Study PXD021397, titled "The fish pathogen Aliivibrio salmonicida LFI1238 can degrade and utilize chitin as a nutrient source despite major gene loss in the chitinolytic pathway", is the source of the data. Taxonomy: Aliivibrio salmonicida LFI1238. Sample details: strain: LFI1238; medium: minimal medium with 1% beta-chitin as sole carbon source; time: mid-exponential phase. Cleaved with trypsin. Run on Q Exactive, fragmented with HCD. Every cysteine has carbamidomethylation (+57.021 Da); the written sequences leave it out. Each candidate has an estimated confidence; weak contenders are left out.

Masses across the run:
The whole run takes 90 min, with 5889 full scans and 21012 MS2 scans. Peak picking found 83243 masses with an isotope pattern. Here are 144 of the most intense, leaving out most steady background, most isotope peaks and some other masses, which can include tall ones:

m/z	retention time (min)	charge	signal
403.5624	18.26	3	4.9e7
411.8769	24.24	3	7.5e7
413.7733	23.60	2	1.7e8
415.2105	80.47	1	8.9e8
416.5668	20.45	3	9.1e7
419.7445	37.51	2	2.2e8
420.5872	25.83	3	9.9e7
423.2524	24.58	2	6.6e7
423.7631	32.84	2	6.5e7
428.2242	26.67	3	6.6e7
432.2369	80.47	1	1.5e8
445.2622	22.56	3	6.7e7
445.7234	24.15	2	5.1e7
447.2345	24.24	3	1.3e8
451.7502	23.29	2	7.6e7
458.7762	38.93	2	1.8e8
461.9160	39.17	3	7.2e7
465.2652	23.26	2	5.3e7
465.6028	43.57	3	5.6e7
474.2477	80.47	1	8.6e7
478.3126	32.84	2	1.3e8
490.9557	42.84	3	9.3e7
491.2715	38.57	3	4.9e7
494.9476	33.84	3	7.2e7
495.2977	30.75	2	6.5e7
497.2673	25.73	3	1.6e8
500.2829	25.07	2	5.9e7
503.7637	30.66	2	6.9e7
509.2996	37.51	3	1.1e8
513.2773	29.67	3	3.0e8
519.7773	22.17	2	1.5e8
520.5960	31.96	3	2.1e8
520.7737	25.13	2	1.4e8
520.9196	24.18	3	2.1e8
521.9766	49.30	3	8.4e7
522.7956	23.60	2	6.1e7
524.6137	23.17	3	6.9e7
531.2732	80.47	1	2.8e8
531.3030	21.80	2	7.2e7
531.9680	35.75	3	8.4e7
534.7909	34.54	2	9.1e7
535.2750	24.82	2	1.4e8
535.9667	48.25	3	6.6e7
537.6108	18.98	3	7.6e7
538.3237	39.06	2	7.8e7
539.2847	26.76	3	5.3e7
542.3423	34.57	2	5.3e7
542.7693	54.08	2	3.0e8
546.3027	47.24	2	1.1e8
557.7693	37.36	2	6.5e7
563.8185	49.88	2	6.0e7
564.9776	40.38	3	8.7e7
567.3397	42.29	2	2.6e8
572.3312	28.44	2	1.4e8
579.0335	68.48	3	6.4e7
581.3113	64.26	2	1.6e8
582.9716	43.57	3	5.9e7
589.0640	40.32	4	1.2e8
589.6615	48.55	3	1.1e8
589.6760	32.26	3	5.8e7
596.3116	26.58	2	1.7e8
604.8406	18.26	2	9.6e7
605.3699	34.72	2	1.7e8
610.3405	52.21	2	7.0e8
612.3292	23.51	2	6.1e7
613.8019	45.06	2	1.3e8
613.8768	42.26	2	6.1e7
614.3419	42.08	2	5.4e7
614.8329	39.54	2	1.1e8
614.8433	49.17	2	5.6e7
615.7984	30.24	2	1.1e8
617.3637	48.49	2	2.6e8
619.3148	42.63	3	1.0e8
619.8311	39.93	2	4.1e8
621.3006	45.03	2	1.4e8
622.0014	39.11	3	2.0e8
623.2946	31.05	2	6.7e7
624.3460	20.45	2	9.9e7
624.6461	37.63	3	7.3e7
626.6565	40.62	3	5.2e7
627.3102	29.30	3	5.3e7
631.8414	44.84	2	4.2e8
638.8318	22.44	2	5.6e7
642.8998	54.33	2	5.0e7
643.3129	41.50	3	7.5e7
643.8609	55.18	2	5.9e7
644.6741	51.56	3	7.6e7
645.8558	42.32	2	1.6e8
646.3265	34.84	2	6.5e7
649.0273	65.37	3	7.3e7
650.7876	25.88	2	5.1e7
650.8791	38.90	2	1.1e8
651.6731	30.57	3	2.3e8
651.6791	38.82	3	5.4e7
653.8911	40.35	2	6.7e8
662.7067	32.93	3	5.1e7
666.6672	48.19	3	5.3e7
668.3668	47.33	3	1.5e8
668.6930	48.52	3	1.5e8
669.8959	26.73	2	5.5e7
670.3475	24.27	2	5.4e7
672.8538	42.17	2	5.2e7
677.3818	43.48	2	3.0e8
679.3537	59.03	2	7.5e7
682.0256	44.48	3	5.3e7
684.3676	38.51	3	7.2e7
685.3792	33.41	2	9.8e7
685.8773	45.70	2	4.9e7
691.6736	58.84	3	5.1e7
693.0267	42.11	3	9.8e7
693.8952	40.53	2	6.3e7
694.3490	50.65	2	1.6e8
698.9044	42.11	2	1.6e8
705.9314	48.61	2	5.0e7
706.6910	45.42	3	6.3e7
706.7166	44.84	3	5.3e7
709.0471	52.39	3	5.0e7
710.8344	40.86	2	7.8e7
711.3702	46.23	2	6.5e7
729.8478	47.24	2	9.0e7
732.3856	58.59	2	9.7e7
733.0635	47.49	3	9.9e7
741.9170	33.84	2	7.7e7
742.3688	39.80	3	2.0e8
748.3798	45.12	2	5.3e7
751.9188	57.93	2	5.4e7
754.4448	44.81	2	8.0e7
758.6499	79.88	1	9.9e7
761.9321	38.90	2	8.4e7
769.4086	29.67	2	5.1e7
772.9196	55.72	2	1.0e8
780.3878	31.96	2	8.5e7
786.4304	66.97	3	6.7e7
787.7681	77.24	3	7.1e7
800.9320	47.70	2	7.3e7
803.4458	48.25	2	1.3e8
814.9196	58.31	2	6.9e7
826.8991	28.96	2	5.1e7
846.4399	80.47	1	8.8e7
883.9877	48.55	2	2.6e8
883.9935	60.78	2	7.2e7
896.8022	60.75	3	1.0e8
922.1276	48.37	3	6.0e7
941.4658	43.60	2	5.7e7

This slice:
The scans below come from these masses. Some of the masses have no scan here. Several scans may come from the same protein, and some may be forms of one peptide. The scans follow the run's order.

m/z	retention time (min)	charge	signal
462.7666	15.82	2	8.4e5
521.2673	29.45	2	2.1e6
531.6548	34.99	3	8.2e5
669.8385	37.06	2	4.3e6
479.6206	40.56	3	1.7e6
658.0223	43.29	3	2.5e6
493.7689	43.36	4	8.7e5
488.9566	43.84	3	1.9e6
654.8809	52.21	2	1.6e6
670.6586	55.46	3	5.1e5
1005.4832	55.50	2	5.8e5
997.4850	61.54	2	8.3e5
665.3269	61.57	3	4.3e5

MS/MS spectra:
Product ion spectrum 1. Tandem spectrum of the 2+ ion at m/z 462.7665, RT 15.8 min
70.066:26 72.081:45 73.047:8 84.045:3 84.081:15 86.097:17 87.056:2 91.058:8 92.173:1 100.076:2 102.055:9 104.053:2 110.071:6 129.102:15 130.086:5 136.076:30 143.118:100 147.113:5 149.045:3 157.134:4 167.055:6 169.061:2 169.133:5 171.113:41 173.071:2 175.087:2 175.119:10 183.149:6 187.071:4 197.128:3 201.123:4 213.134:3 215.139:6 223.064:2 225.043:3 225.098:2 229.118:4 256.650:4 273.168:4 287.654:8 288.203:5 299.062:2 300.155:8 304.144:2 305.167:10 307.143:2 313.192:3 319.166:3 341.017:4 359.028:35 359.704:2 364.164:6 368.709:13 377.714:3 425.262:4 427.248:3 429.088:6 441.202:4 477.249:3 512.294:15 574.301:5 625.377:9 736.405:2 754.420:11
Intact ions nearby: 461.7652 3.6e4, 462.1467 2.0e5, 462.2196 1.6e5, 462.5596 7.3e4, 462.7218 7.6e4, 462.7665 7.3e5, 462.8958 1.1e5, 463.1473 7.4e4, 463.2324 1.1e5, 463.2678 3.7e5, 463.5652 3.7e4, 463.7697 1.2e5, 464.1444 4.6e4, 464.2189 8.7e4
Proposed peptides:
- AVELSHLR, 99%
Source protein: T-protein (tyrA, B6EGC4)
Explained peaks: 72.081 -> imm V, 84.045 -> imm E-H2O, 86.097 -> imm L/I, 102.055 -> imm E, 110.071 -> imm H, 143.118 -> a2, 171.113 -> b2, 175.119 -> y1, 201.123 -> int LS, 225.098 -> int SH, 229.118 -> int VE, 256.650 -> y4(2+), 288.203 -> y2, 300.155 -> b3, 313.192 -> y5(2+), 319.166 -> b6(2+), 368.709 -> y6-H2O(2+), 377.714 -> y6(2+), 425.262 -> y3, 427.248 -> y7(2+), 512.294 -> y4, 625.377 -> y5, 736.405 -> y6-H2O, 754.420 -> y6

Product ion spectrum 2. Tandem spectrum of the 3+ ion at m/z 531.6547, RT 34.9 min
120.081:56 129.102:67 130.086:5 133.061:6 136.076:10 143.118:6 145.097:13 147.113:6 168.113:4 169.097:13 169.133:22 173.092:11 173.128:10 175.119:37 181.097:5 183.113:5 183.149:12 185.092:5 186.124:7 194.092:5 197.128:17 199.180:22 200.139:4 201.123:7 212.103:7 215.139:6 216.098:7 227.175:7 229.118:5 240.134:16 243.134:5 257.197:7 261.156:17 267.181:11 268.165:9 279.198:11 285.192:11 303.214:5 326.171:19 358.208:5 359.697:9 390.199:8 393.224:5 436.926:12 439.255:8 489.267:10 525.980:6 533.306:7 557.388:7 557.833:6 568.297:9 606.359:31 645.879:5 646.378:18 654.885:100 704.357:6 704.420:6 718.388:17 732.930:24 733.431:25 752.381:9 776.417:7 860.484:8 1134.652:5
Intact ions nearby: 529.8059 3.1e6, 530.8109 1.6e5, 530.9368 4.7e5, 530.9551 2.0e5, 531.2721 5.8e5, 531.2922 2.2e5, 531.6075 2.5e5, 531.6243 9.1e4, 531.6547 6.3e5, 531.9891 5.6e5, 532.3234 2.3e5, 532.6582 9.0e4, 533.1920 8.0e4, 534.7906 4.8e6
Proposed peptides:
- KGVPPSLIEDILRR, 99%
Source protein: T-protein (tyrA, B6EGC4)
Explained peaks: 168.113 -> b2-H2O, 169.097 -> b2-NH3, 175.119 -> y1, 183.113 -> b4-NH3(2+), 186.124 -> b2, 257.197 -> a3, 267.181 -> b3-H2O, 268.165 -> b3-NH3, 279.198 -> y4(2+), 285.192 -> b3, 436.926 -> y11(3+), 525.980 -> precursor-NH3(3+), 557.388 -> y4, 557.833 -> y9(2+), 606.359 -> y10(2+), 645.879 -> y11-H2O(2+), 646.378 -> y11-NH3(2+), 654.885 -> y11(2+), 704.420 -> y12(2+), 732.930 -> y13(2+), 733.431 -> y13(2+) iso1

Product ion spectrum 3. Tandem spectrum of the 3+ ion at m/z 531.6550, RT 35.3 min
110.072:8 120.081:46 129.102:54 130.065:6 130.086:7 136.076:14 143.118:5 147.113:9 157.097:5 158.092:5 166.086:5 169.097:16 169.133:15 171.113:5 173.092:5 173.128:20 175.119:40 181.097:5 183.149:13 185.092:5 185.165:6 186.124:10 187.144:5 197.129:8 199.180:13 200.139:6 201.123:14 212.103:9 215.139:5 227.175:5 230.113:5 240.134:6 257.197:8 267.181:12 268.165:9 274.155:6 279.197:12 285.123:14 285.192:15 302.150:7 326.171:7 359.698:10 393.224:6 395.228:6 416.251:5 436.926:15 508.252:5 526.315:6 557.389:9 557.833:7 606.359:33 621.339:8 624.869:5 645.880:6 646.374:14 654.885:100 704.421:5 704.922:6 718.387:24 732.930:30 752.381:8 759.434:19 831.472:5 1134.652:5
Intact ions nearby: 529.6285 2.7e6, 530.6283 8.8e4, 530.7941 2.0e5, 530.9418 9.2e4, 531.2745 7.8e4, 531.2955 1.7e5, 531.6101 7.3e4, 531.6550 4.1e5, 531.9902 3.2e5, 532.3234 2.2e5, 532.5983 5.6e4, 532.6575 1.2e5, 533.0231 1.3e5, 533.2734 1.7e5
Same precursor as scan 2 and at about the same time. Shared peaks include scan 2's y4, y4(2+), y9(2+), y10(2+), y11(2+), y11(3+), y12(2+) and y13(2+).
Proposed peptides:
- KGVPPSLIEDILRR, 99%
Source protein: T-protein (tyrA, B6EGC4)
Explained peaks: 129.102 -> int GV-CO, 157.097 -> int GV, 158.092 -> y1-NH3, 169.097 -> b2-NH3, 169.133 -> int VP-CO, 173.128 -> int SL-CO, 175.119 -> y1, 185.092 -> int PS, 186.124 -> b2, 197.129 -> int VP, 199.180 -> int LI-CO, 201.123 -> int SL, 227.175 -> int LI, 257.197 -> a3, 267.181 -> b3-H2O, 268.165 -> b3-NH3, 279.197 -> y4(2+), 285.192 -> b3, 395.228 -> int PPSL, 436.926 -> y11(3+), 557.389 -> y4, 557.833 -> y9(2+), 606.359 -> y10(2+), 645.880 -> y11-H2O(2+), 646.374 -> y11-NH3(2+), 654.885 -> y11(2+), 704.421 -> y12(2+), 704.922 -> y12(2+) iso1, 732.930 -> y13(2+)

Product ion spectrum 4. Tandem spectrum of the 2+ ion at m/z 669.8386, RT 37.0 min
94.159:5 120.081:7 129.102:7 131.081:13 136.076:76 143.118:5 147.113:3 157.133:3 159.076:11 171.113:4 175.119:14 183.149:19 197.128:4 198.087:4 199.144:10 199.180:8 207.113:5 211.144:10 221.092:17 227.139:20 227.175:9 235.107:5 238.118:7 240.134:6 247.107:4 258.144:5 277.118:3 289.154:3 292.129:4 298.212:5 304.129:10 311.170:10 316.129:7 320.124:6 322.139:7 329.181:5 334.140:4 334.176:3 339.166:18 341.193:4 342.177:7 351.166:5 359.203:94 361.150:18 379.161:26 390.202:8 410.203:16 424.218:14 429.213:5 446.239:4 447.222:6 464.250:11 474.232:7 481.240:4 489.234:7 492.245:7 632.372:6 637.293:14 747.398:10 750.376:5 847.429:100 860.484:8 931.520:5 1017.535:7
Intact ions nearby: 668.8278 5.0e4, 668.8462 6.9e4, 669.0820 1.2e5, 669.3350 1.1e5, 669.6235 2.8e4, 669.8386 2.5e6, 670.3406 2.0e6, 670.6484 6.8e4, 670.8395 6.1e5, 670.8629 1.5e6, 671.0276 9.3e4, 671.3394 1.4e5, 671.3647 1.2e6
Proposed peptides:
- SAYGLPIYDPSR, 99%
Source protein: T-protein (tyrA, B6EGC4)
Explained peaks: 131.081 -> a2, 136.076 -> imm Y, 143.118 -> int GL-CO, 159.076 -> b2, 171.113 -> int GL, 175.119 -> y1, 183.149 -> int LP-CO, 207.113 -> int AY-CO, 211.144 -> int LP, 221.092 -> int YG, 235.107 -> int AY, 292.129 -> int AYG, 304.129 -> b3-H2O, 322.139 -> b3, 334.176 -> int YGL, 341.193 -> y3-H2O, 342.177 -> y3-NH3, 351.166 -> a4, 359.203 -> y3, 361.150 -> b4-H2O, 379.161 -> b4, 424.218 -> y7(2+), 464.250 -> a5, 474.232 -> y4, 489.234 -> int PIYD, 492.245 -> b5, 637.293 -> y5, 750.376 -> y6, 847.429 -> y7, 1017.535 -> y9

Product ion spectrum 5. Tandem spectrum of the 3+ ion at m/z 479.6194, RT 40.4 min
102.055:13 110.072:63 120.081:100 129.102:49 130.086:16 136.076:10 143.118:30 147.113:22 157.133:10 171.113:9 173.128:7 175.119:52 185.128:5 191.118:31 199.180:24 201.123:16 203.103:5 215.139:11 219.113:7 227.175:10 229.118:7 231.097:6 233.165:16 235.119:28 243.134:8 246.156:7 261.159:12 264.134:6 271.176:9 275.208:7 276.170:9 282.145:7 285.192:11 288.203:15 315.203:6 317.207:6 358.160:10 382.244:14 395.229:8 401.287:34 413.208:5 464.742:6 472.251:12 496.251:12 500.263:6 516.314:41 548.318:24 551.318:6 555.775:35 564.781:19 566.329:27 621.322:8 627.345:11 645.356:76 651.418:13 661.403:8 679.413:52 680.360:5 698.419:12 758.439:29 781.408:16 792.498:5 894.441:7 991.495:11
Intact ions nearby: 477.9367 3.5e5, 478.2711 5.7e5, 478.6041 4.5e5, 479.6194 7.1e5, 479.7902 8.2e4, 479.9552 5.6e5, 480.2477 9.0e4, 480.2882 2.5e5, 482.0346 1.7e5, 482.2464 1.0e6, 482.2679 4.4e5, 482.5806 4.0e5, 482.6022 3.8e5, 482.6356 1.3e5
Against scan 2, this peptide measures about 156.11 Da lighter. The peaks in common include that scan's b3 and y1. Shifted by that mass: scan 2's y4 to 401.287 (y3 here).
Proposed peptides:
- KGVPPSLIEDILR, 99%
Source protein: T-protein (tyrA, B6EGC4)
Explained peaks: 102.055 -> imm E, 175.119 -> y1, 264.134 -> int PPS-H2O, 271.176 -> y2-NH3, 282.145 -> int PPS, 285.192 -> b3, 288.203 -> y2, 358.160 -> int IED, 382.244 -> b4, 395.229 -> int PPSL, 401.287 -> y3, 516.314 -> y4, 548.318 -> b6-H2O, 566.329 -> b6, 627.345 -> y5-H2O, 645.356 -> y5, 651.418 -> a7, 661.403 -> b7-H2O, 679.413 -> b7, 758.439 -> y6, 792.498 -> b8

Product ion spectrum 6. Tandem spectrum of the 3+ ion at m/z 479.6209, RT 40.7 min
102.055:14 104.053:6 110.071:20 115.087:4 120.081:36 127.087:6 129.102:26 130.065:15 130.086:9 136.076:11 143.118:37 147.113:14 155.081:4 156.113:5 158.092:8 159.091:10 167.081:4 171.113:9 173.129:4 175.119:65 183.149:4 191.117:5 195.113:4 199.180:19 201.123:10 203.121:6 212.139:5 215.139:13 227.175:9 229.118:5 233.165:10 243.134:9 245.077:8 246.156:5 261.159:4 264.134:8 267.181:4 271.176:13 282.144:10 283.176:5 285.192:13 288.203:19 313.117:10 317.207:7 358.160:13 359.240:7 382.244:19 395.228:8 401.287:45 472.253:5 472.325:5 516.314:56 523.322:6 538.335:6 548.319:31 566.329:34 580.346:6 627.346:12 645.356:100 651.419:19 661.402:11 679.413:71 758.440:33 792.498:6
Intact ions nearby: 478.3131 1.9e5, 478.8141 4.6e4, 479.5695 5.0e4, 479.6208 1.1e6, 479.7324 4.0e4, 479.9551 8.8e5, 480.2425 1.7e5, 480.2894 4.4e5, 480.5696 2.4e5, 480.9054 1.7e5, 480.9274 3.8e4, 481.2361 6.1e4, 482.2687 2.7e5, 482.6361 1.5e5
The same precursor as scan 5 and at about the same time. Recurring here: that scan's b7, b8, y1, y2, y3, y4, y5 and y6.
Proposed peptides:
- KGVPPSLIEDILR, 99%
Source protein: T-protein (tyrA, B6EGC4)
Explained peaks: 102.055 -> imm E, 158.092 -> y1-NH3, 173.129 -> int SL-CO, 175.119 -> y1, 195.113 -> int PP, 199.180 -> int LI-CO, 201.123 -> int SL, 215.139 -> int IE-CO, 227.175 -> int LI, 229.118 -> int DI, 243.134 -> int IE, 245.077 -> int ED, 264.134 -> int PPS-H2O, 267.181 -> b3-H2O, 271.176 -> y2-NH3, 282.144 -> int PPS, 285.192 -> b3, 288.203 -> y2, 358.160 -> int IED, 382.244 -> b4, 395.228 -> int PPSL, 401.287 -> y3, 516.314 -> y4, 538.335 -> a6, 548.319 -> b6-H2O, 566.329 -> b6, 627.346 -> y5-H2O, 645.356 -> y5, 651.419 -> a7, 661.402 -> b7-H2O, 679.413 -> b7, 758.440 -> y6, 792.498 -> b8

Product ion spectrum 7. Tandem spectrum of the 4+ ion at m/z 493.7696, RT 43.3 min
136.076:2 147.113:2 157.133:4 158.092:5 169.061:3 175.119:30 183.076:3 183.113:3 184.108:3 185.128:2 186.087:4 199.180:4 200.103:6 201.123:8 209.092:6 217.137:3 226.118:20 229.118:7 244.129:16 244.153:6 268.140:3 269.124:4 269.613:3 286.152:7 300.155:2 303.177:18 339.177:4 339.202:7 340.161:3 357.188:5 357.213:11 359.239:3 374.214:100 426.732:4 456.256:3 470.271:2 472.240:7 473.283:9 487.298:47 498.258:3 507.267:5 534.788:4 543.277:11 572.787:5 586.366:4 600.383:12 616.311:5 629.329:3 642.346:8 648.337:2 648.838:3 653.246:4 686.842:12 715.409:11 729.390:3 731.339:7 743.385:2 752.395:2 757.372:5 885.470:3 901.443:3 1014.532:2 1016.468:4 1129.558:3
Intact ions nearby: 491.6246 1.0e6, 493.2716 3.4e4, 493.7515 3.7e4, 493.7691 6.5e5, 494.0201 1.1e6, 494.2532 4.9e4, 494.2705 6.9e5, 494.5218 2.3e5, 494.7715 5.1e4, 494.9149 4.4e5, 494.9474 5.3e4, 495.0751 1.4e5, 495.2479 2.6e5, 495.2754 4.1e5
Proposed peptides:
- DKIDAVDKQMLDLLAQR, 99%
Source protein: T-protein (tyrA, B6EGC4)
Explained peaks: 157.133 -> int LA-CO, 158.092 -> y1-NH3, 175.119 -> y1, 185.128 -> int LA, 200.103 -> int AQ, 201.123 -> int ID-CO, 226.118 -> b2-H2O, 229.118 -> int ID, 244.129 -> b2, 244.153 -> y4(2+), 286.152 -> y2-NH3, 300.155 -> int IDA, 303.177 -> y2, 339.202 -> b3-H2O, 357.188 -> y3-NH3, 357.213 -> b3, 374.214 -> y3, 470.271 -> y4-NH3, 472.240 -> b4, 487.298 -> y4, 498.258 -> b9-H2O(2+), 507.267 -> b9(2+), 543.277 -> b5, 572.787 -> b10(2+), 600.383 -> y5, 629.329 -> b11(2+), 642.346 -> b6, 686.842 -> b12(2+), 715.409 -> y6, 743.385 -> b13(2+), 757.372 -> b7, 885.470 -> b8

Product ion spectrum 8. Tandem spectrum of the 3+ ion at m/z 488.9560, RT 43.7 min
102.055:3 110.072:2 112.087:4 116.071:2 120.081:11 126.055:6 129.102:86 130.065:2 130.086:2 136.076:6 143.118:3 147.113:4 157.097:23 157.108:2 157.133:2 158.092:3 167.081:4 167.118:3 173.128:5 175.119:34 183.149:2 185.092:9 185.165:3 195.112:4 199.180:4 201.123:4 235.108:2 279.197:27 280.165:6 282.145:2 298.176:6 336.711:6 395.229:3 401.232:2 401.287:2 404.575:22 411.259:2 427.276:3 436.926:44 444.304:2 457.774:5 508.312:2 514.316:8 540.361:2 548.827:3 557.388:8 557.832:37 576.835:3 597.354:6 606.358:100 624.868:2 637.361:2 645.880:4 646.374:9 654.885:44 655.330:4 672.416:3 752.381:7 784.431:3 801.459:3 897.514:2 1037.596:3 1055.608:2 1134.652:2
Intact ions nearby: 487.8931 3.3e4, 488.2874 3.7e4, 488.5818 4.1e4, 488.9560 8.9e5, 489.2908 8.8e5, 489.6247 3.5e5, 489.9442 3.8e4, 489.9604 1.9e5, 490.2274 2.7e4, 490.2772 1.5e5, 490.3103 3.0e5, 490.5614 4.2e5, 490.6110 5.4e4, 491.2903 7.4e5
Compared with scan 2, this peptide measures about 128.10 Da lighter. The peaks in common include that scan's y1, y4, y4(2+), y9(2+), y10(2+), y11(2+) and y11(3+). Shifted by that mass: that scan's b3 to 157.097 (b2 here).
Proposed peptides:
- GVPPSLIEDILRR, 99%
Source protein: T-protein (tyrA, B6EGC4)
Explained peaks: 102.055 -> imm E, 112.087 -> imm R-NH3, 129.102 -> a2, 157.097 -> b2, 157.108 -> y1-H2O, 158.092 -> y1-NH3, 167.081 -> int PS-H2O, 167.118 -> int PP-CO, 173.128 -> int SL-CO, 175.119 -> y1, 185.092 -> int PS, 195.112 -> int PP, 201.123 -> int SL, 279.197 -> y4(2+), 280.165 -> int PSL-H2O, 282.145 -> int PPS, 298.176 -> int PSL, 336.711 -> y5(2+), 395.229 -> int PPSL, 401.232 -> y6(2+), 404.575 -> y10(3+), 411.259 -> int PSLI, 427.276 -> y3-NH3, 436.926 -> y11(3+), 444.304 -> y3, 457.774 -> y7(2+), 508.312 -> int PPSLI, 514.316 -> y8(2+), 540.361 -> y4-NH3, 548.827 -> y9-H2O(2+), 557.388 -> y4, 557.832 -> y9(2+), 597.354 -> y10-H2O(2+), 606.358 -> y10(2+), 637.361 -> b12-NH3(2+), 645.880 -> b12(2+), 646.374 -> y11-NH3(2+), 654.885 -> y11(2+), 655.330 -> int PSLIED, 672.416 -> y5, 784.431 -> y6-NH3, 801.459 -> y6, 897.514 -> y7-NH3

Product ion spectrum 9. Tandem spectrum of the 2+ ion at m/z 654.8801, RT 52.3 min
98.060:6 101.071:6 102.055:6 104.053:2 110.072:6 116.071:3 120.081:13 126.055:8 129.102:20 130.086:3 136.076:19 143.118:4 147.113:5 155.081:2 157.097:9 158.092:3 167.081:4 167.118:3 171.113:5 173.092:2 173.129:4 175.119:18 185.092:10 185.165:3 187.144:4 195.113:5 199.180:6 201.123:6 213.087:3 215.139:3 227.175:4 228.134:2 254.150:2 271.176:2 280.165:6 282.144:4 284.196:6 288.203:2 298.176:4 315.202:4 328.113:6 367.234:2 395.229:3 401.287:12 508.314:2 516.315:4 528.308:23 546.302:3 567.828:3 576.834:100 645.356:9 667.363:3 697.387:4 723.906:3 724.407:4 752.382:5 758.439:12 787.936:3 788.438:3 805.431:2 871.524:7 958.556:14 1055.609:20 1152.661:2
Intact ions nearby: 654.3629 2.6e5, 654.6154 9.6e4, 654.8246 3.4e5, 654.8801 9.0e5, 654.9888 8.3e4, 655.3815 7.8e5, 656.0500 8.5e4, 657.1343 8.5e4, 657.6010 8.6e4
Compared with scan 5, this peptide measures about 128.09 Da lighter. Recurring here: scan 5's y1, y2, y3, y4, y5 and y6. Moved by the same mass: that scan's b3 to 157.097 (b2 here), b4 to 254.150 (b3 here).
Proposed peptides:
- GVPPSLIEDILR, 99%
Source protein: T-protein (tyrA, B6EGC4)
Explained peaks: 102.055 -> imm E, 129.102 -> a2, 157.097 -> b2, 158.092 -> y1-NH3, 167.081 -> int PS-H2O, 167.118 -> int PP-CO, 173.129 -> int SL-CO, 175.119 -> y1, 185.092 -> int PS, 195.113 -> int PP, 199.180 -> int LI-CO, 201.123 -> int SL, 227.175 -> int LI, 254.150 -> b3, 271.176 -> y2-NH3, 280.165 -> int PSL-H2O, 282.144 -> int PPS, 288.203 -> y2, 298.176 -> int PSL, 395.229 -> int PPSL, 401.287 -> y3, 508.314 -> int PPSLI, 516.315 -> y4, 528.308 -> y9(2+), 567.828 -> y10-H2O(2+), 576.834 -> y10(2+), 645.356 -> y5, 758.439 -> y6, 871.524 -> y7, 958.556 -> y8, 1055.609 -> y9, 1152.661 -> y10

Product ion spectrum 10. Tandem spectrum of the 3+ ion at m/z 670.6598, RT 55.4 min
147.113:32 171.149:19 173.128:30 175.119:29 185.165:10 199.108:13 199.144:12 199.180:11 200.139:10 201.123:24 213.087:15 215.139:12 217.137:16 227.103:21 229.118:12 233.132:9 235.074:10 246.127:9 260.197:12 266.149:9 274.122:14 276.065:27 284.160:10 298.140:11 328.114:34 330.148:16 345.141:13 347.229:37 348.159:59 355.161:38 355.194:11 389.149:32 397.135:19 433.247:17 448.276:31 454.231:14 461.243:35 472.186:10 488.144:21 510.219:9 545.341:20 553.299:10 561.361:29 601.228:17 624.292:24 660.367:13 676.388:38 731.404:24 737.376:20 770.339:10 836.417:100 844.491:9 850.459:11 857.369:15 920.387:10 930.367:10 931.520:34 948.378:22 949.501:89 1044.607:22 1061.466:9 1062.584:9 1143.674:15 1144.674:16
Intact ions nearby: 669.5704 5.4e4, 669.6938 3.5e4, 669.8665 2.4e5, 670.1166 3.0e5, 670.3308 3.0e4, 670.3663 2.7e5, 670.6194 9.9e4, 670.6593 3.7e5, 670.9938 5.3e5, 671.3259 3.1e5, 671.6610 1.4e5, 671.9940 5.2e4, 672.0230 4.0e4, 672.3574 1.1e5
Proposed peptides:
- LSM[Oxidation]LPDDCILCDLTSIK, 99%
Source protein: T-protein (tyrA, B6EGC4)
Explained peaks: 147.113 -> y1, 173.128 -> a2, 201.123 -> b2, 213.087 -> int PD, 215.139 -> int LT, 229.118 -> int DL, 235.074 -> int SM[Oxidation], 246.127 -> int CI-CO, 260.197 -> y2, 274.122 -> int CI, 276.065 -> int DC, 284.160 -> b3-CH4SO, 328.114 -> int PDD, 330.148 -> b3-H2O, 347.229 -> y3, 348.159 -> b3, 389.149 -> int DCI, 433.247 -> a4, 448.276 -> y4, 461.243 -> b4, 488.144 -> int PDDC, 561.361 -> y5, 601.228 -> int PDDCI, 676.388 -> y6, 770.339 -> b7-H2O, 836.417 -> y7, 920.387 -> a8, 930.367 -> b8-H2O, 948.378 -> b8, 949.501 -> y8, 1061.466 -> b9, 1062.584 -> y9
Further peaks fit a co-eluting peptide: MINHQILETPEQVVISLADELKR/4 at m/z 669.87, with 175.119 -> y1, 545.341 -> y4, 624.292 -> b5, 660.367 -> y5, 731.404 -> y6, 737.376 -> b6, 844.491 -> y7, 850.459 -> b7, 931.520 -> y8, 1044.607 -> y9, 1143.674 -> y10

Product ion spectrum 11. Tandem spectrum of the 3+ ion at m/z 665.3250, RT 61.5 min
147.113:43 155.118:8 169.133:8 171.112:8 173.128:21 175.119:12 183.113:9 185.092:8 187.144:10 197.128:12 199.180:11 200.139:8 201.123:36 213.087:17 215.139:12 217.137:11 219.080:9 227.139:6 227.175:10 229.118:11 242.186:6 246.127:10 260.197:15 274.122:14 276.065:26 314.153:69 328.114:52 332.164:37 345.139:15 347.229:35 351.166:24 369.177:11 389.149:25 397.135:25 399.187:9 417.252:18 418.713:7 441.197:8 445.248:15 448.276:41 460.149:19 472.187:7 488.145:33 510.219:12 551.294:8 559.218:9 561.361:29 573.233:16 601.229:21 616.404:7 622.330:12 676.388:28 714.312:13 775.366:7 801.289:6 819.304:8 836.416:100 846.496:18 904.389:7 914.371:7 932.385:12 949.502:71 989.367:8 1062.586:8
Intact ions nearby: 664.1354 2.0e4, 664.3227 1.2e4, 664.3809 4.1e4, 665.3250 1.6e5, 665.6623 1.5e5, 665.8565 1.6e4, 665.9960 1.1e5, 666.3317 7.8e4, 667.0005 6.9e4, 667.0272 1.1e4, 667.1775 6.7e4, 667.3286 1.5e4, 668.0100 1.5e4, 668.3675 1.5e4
Compared with scan 10, this peptide measures about 16.00 Da lighter. Shared peaks include that scan's y2, y3, y4, y5, y6, y7, y8 and y9. Moved by the same mass: scan 10's b3 to 332.164, b4 to 445.248, b8 to 932.385.
Proposed peptides:
- LSMLPDDCILCDLTSIK, 99%
Source protein: T-protein (tyrA, B6EGC4)
Explained peaks: 147.113 -> y1, 173.128 -> a2, 183.113 -> b2-H2O, 185.092 -> int PD-CO, 187.144 -> int LT-CO, 197.128 -> int LT-H2O, 199.180 -> int IL-CO, 201.123 -> b2, 213.087 -> int PD, 215.139 -> int LT, 219.080 -> int SM, 227.175 -> int IL, 229.118 -> int DL, 242.186 -> y2-H2O, 246.127 -> int CI-CO, 260.197 -> y2, 274.122 -> int CI, 276.065 -> int DC, 314.153 -> b3-H2O, 328.114 -> int PDD, 332.164 -> b3, 347.229 -> y3, 389.149 -> int DCI, 417.252 -> a4, 418.713 -> y7(2+), 441.197 -> int LPDD, 445.248 -> b4, 448.276 -> y4, 488.145 -> int PDDC, 561.361 -> y5, 601.229 -> int PDDCI, 676.388 -> y6, 714.312 -> int PDDCIL, 775.366 -> y13(2+), 836.416 -> y7, 904.389 -> a8, 914.371 -> b8-H2O, 932.385 -> b8, 949.502 -> y8, 1062.586 -> y9

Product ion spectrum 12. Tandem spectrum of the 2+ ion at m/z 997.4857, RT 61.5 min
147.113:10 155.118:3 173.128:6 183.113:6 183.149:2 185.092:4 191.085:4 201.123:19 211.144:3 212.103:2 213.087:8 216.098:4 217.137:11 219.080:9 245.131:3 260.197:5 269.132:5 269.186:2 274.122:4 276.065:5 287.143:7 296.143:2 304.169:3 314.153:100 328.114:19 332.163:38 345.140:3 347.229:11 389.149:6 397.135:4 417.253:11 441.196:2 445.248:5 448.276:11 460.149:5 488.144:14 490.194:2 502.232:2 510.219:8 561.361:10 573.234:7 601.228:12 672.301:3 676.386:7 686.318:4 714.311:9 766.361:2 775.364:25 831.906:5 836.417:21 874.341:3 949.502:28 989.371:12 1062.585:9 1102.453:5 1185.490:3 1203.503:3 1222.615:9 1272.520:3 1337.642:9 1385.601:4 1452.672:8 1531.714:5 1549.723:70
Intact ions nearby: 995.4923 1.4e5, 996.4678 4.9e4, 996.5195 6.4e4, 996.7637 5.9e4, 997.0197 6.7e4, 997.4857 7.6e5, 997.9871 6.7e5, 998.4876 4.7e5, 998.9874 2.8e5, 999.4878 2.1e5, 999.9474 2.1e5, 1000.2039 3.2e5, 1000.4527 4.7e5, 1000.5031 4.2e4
The same neutral mass as scan 11, in a different charge state and at about the same time. Shared peaks include that scan's y3, y4, y5, y6, y7, y8, y9 and y13(2+).
Proposed peptides:
- LSMLPDDCILCDLTSIK, 99%
Source protein: T-protein (tyrA, B6EGC4)
Explained peaks: 147.113 -> y1, 173.128 -> a2, 183.113 -> b2-H2O, 183.149 -> int LP-CO, 185.092 -> int PD-CO, 191.085 -> int SM-CO, 201.123 -> b2, 211.144 -> int LP, 213.087 -> int PD, 217.137 -> int ML-CO, 219.080 -> int SM, 245.131 -> int ML, 260.197 -> y2, 274.122 -> int CI, 276.065 -> int DC, 304.169 -> a3, 314.153 -> b3-H2O, 328.114 -> int PDD, 332.163 -> b3, 347.229 -> y3, 389.149 -> int DCI, 417.253 -> a4, 441.196 -> int LPDD, 445.248 -> b4, 448.276 -> y4, 488.144 -> int PDDC, 490.194 -> int CDLT, 502.232 -> int DCIL, 561.361 -> y5, 601.228 -> int PDDCI, 676.386 -> y6, 714.311 -> int PDDCIL, 766.361 -> y13-H2O(2+), 775.364 -> y13(2+), 831.906 -> y14(2+), 836.417 -> y7, 949.502 -> y8, 1062.585 -> y9, 1222.615 -> y10, 1337.642 -> y11, 1452.672 -> y12, 1531.714 -> y13-H2O, 1549.723 -> y13

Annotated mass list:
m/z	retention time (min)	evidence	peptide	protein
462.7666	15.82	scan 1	AVELSHLR	tyrA
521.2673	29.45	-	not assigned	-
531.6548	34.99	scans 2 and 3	KGVPPSLIEDILRR	tyrA
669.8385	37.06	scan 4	SAYGLPIYDPSR	tyrA
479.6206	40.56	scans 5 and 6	KGVPPSLIEDILR	tyrA
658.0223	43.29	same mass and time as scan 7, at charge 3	DKIDAVDKQMLDLLAQR	tyrA
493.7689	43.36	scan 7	DKIDAVDKQMLDLLAQR	tyrA
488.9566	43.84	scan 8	GVPPSLIEDILRR	tyrA
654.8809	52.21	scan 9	GVPPSLIEDILR	tyrA
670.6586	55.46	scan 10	LSM[Oxidation]LPDDCILCDLTSIK	tyrA
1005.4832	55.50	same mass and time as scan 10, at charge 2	LSM[Oxidation]LPDDCILCDLTSIK	tyrA
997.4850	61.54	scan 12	LSMLPDDCILCDLTSIK	tyrA
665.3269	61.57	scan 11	LSMLPDDCILCDLTSIK	tyrA

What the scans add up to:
- Scans 1, 2, 3, 4, 5, 6, 7, 8, 9, 10, 11 and 12: 8 peptides of T-protein (tyrA, B6EGC4). These scans cover residues 2-26, 38-49, 64-77 and 162-178 of its 377 residues.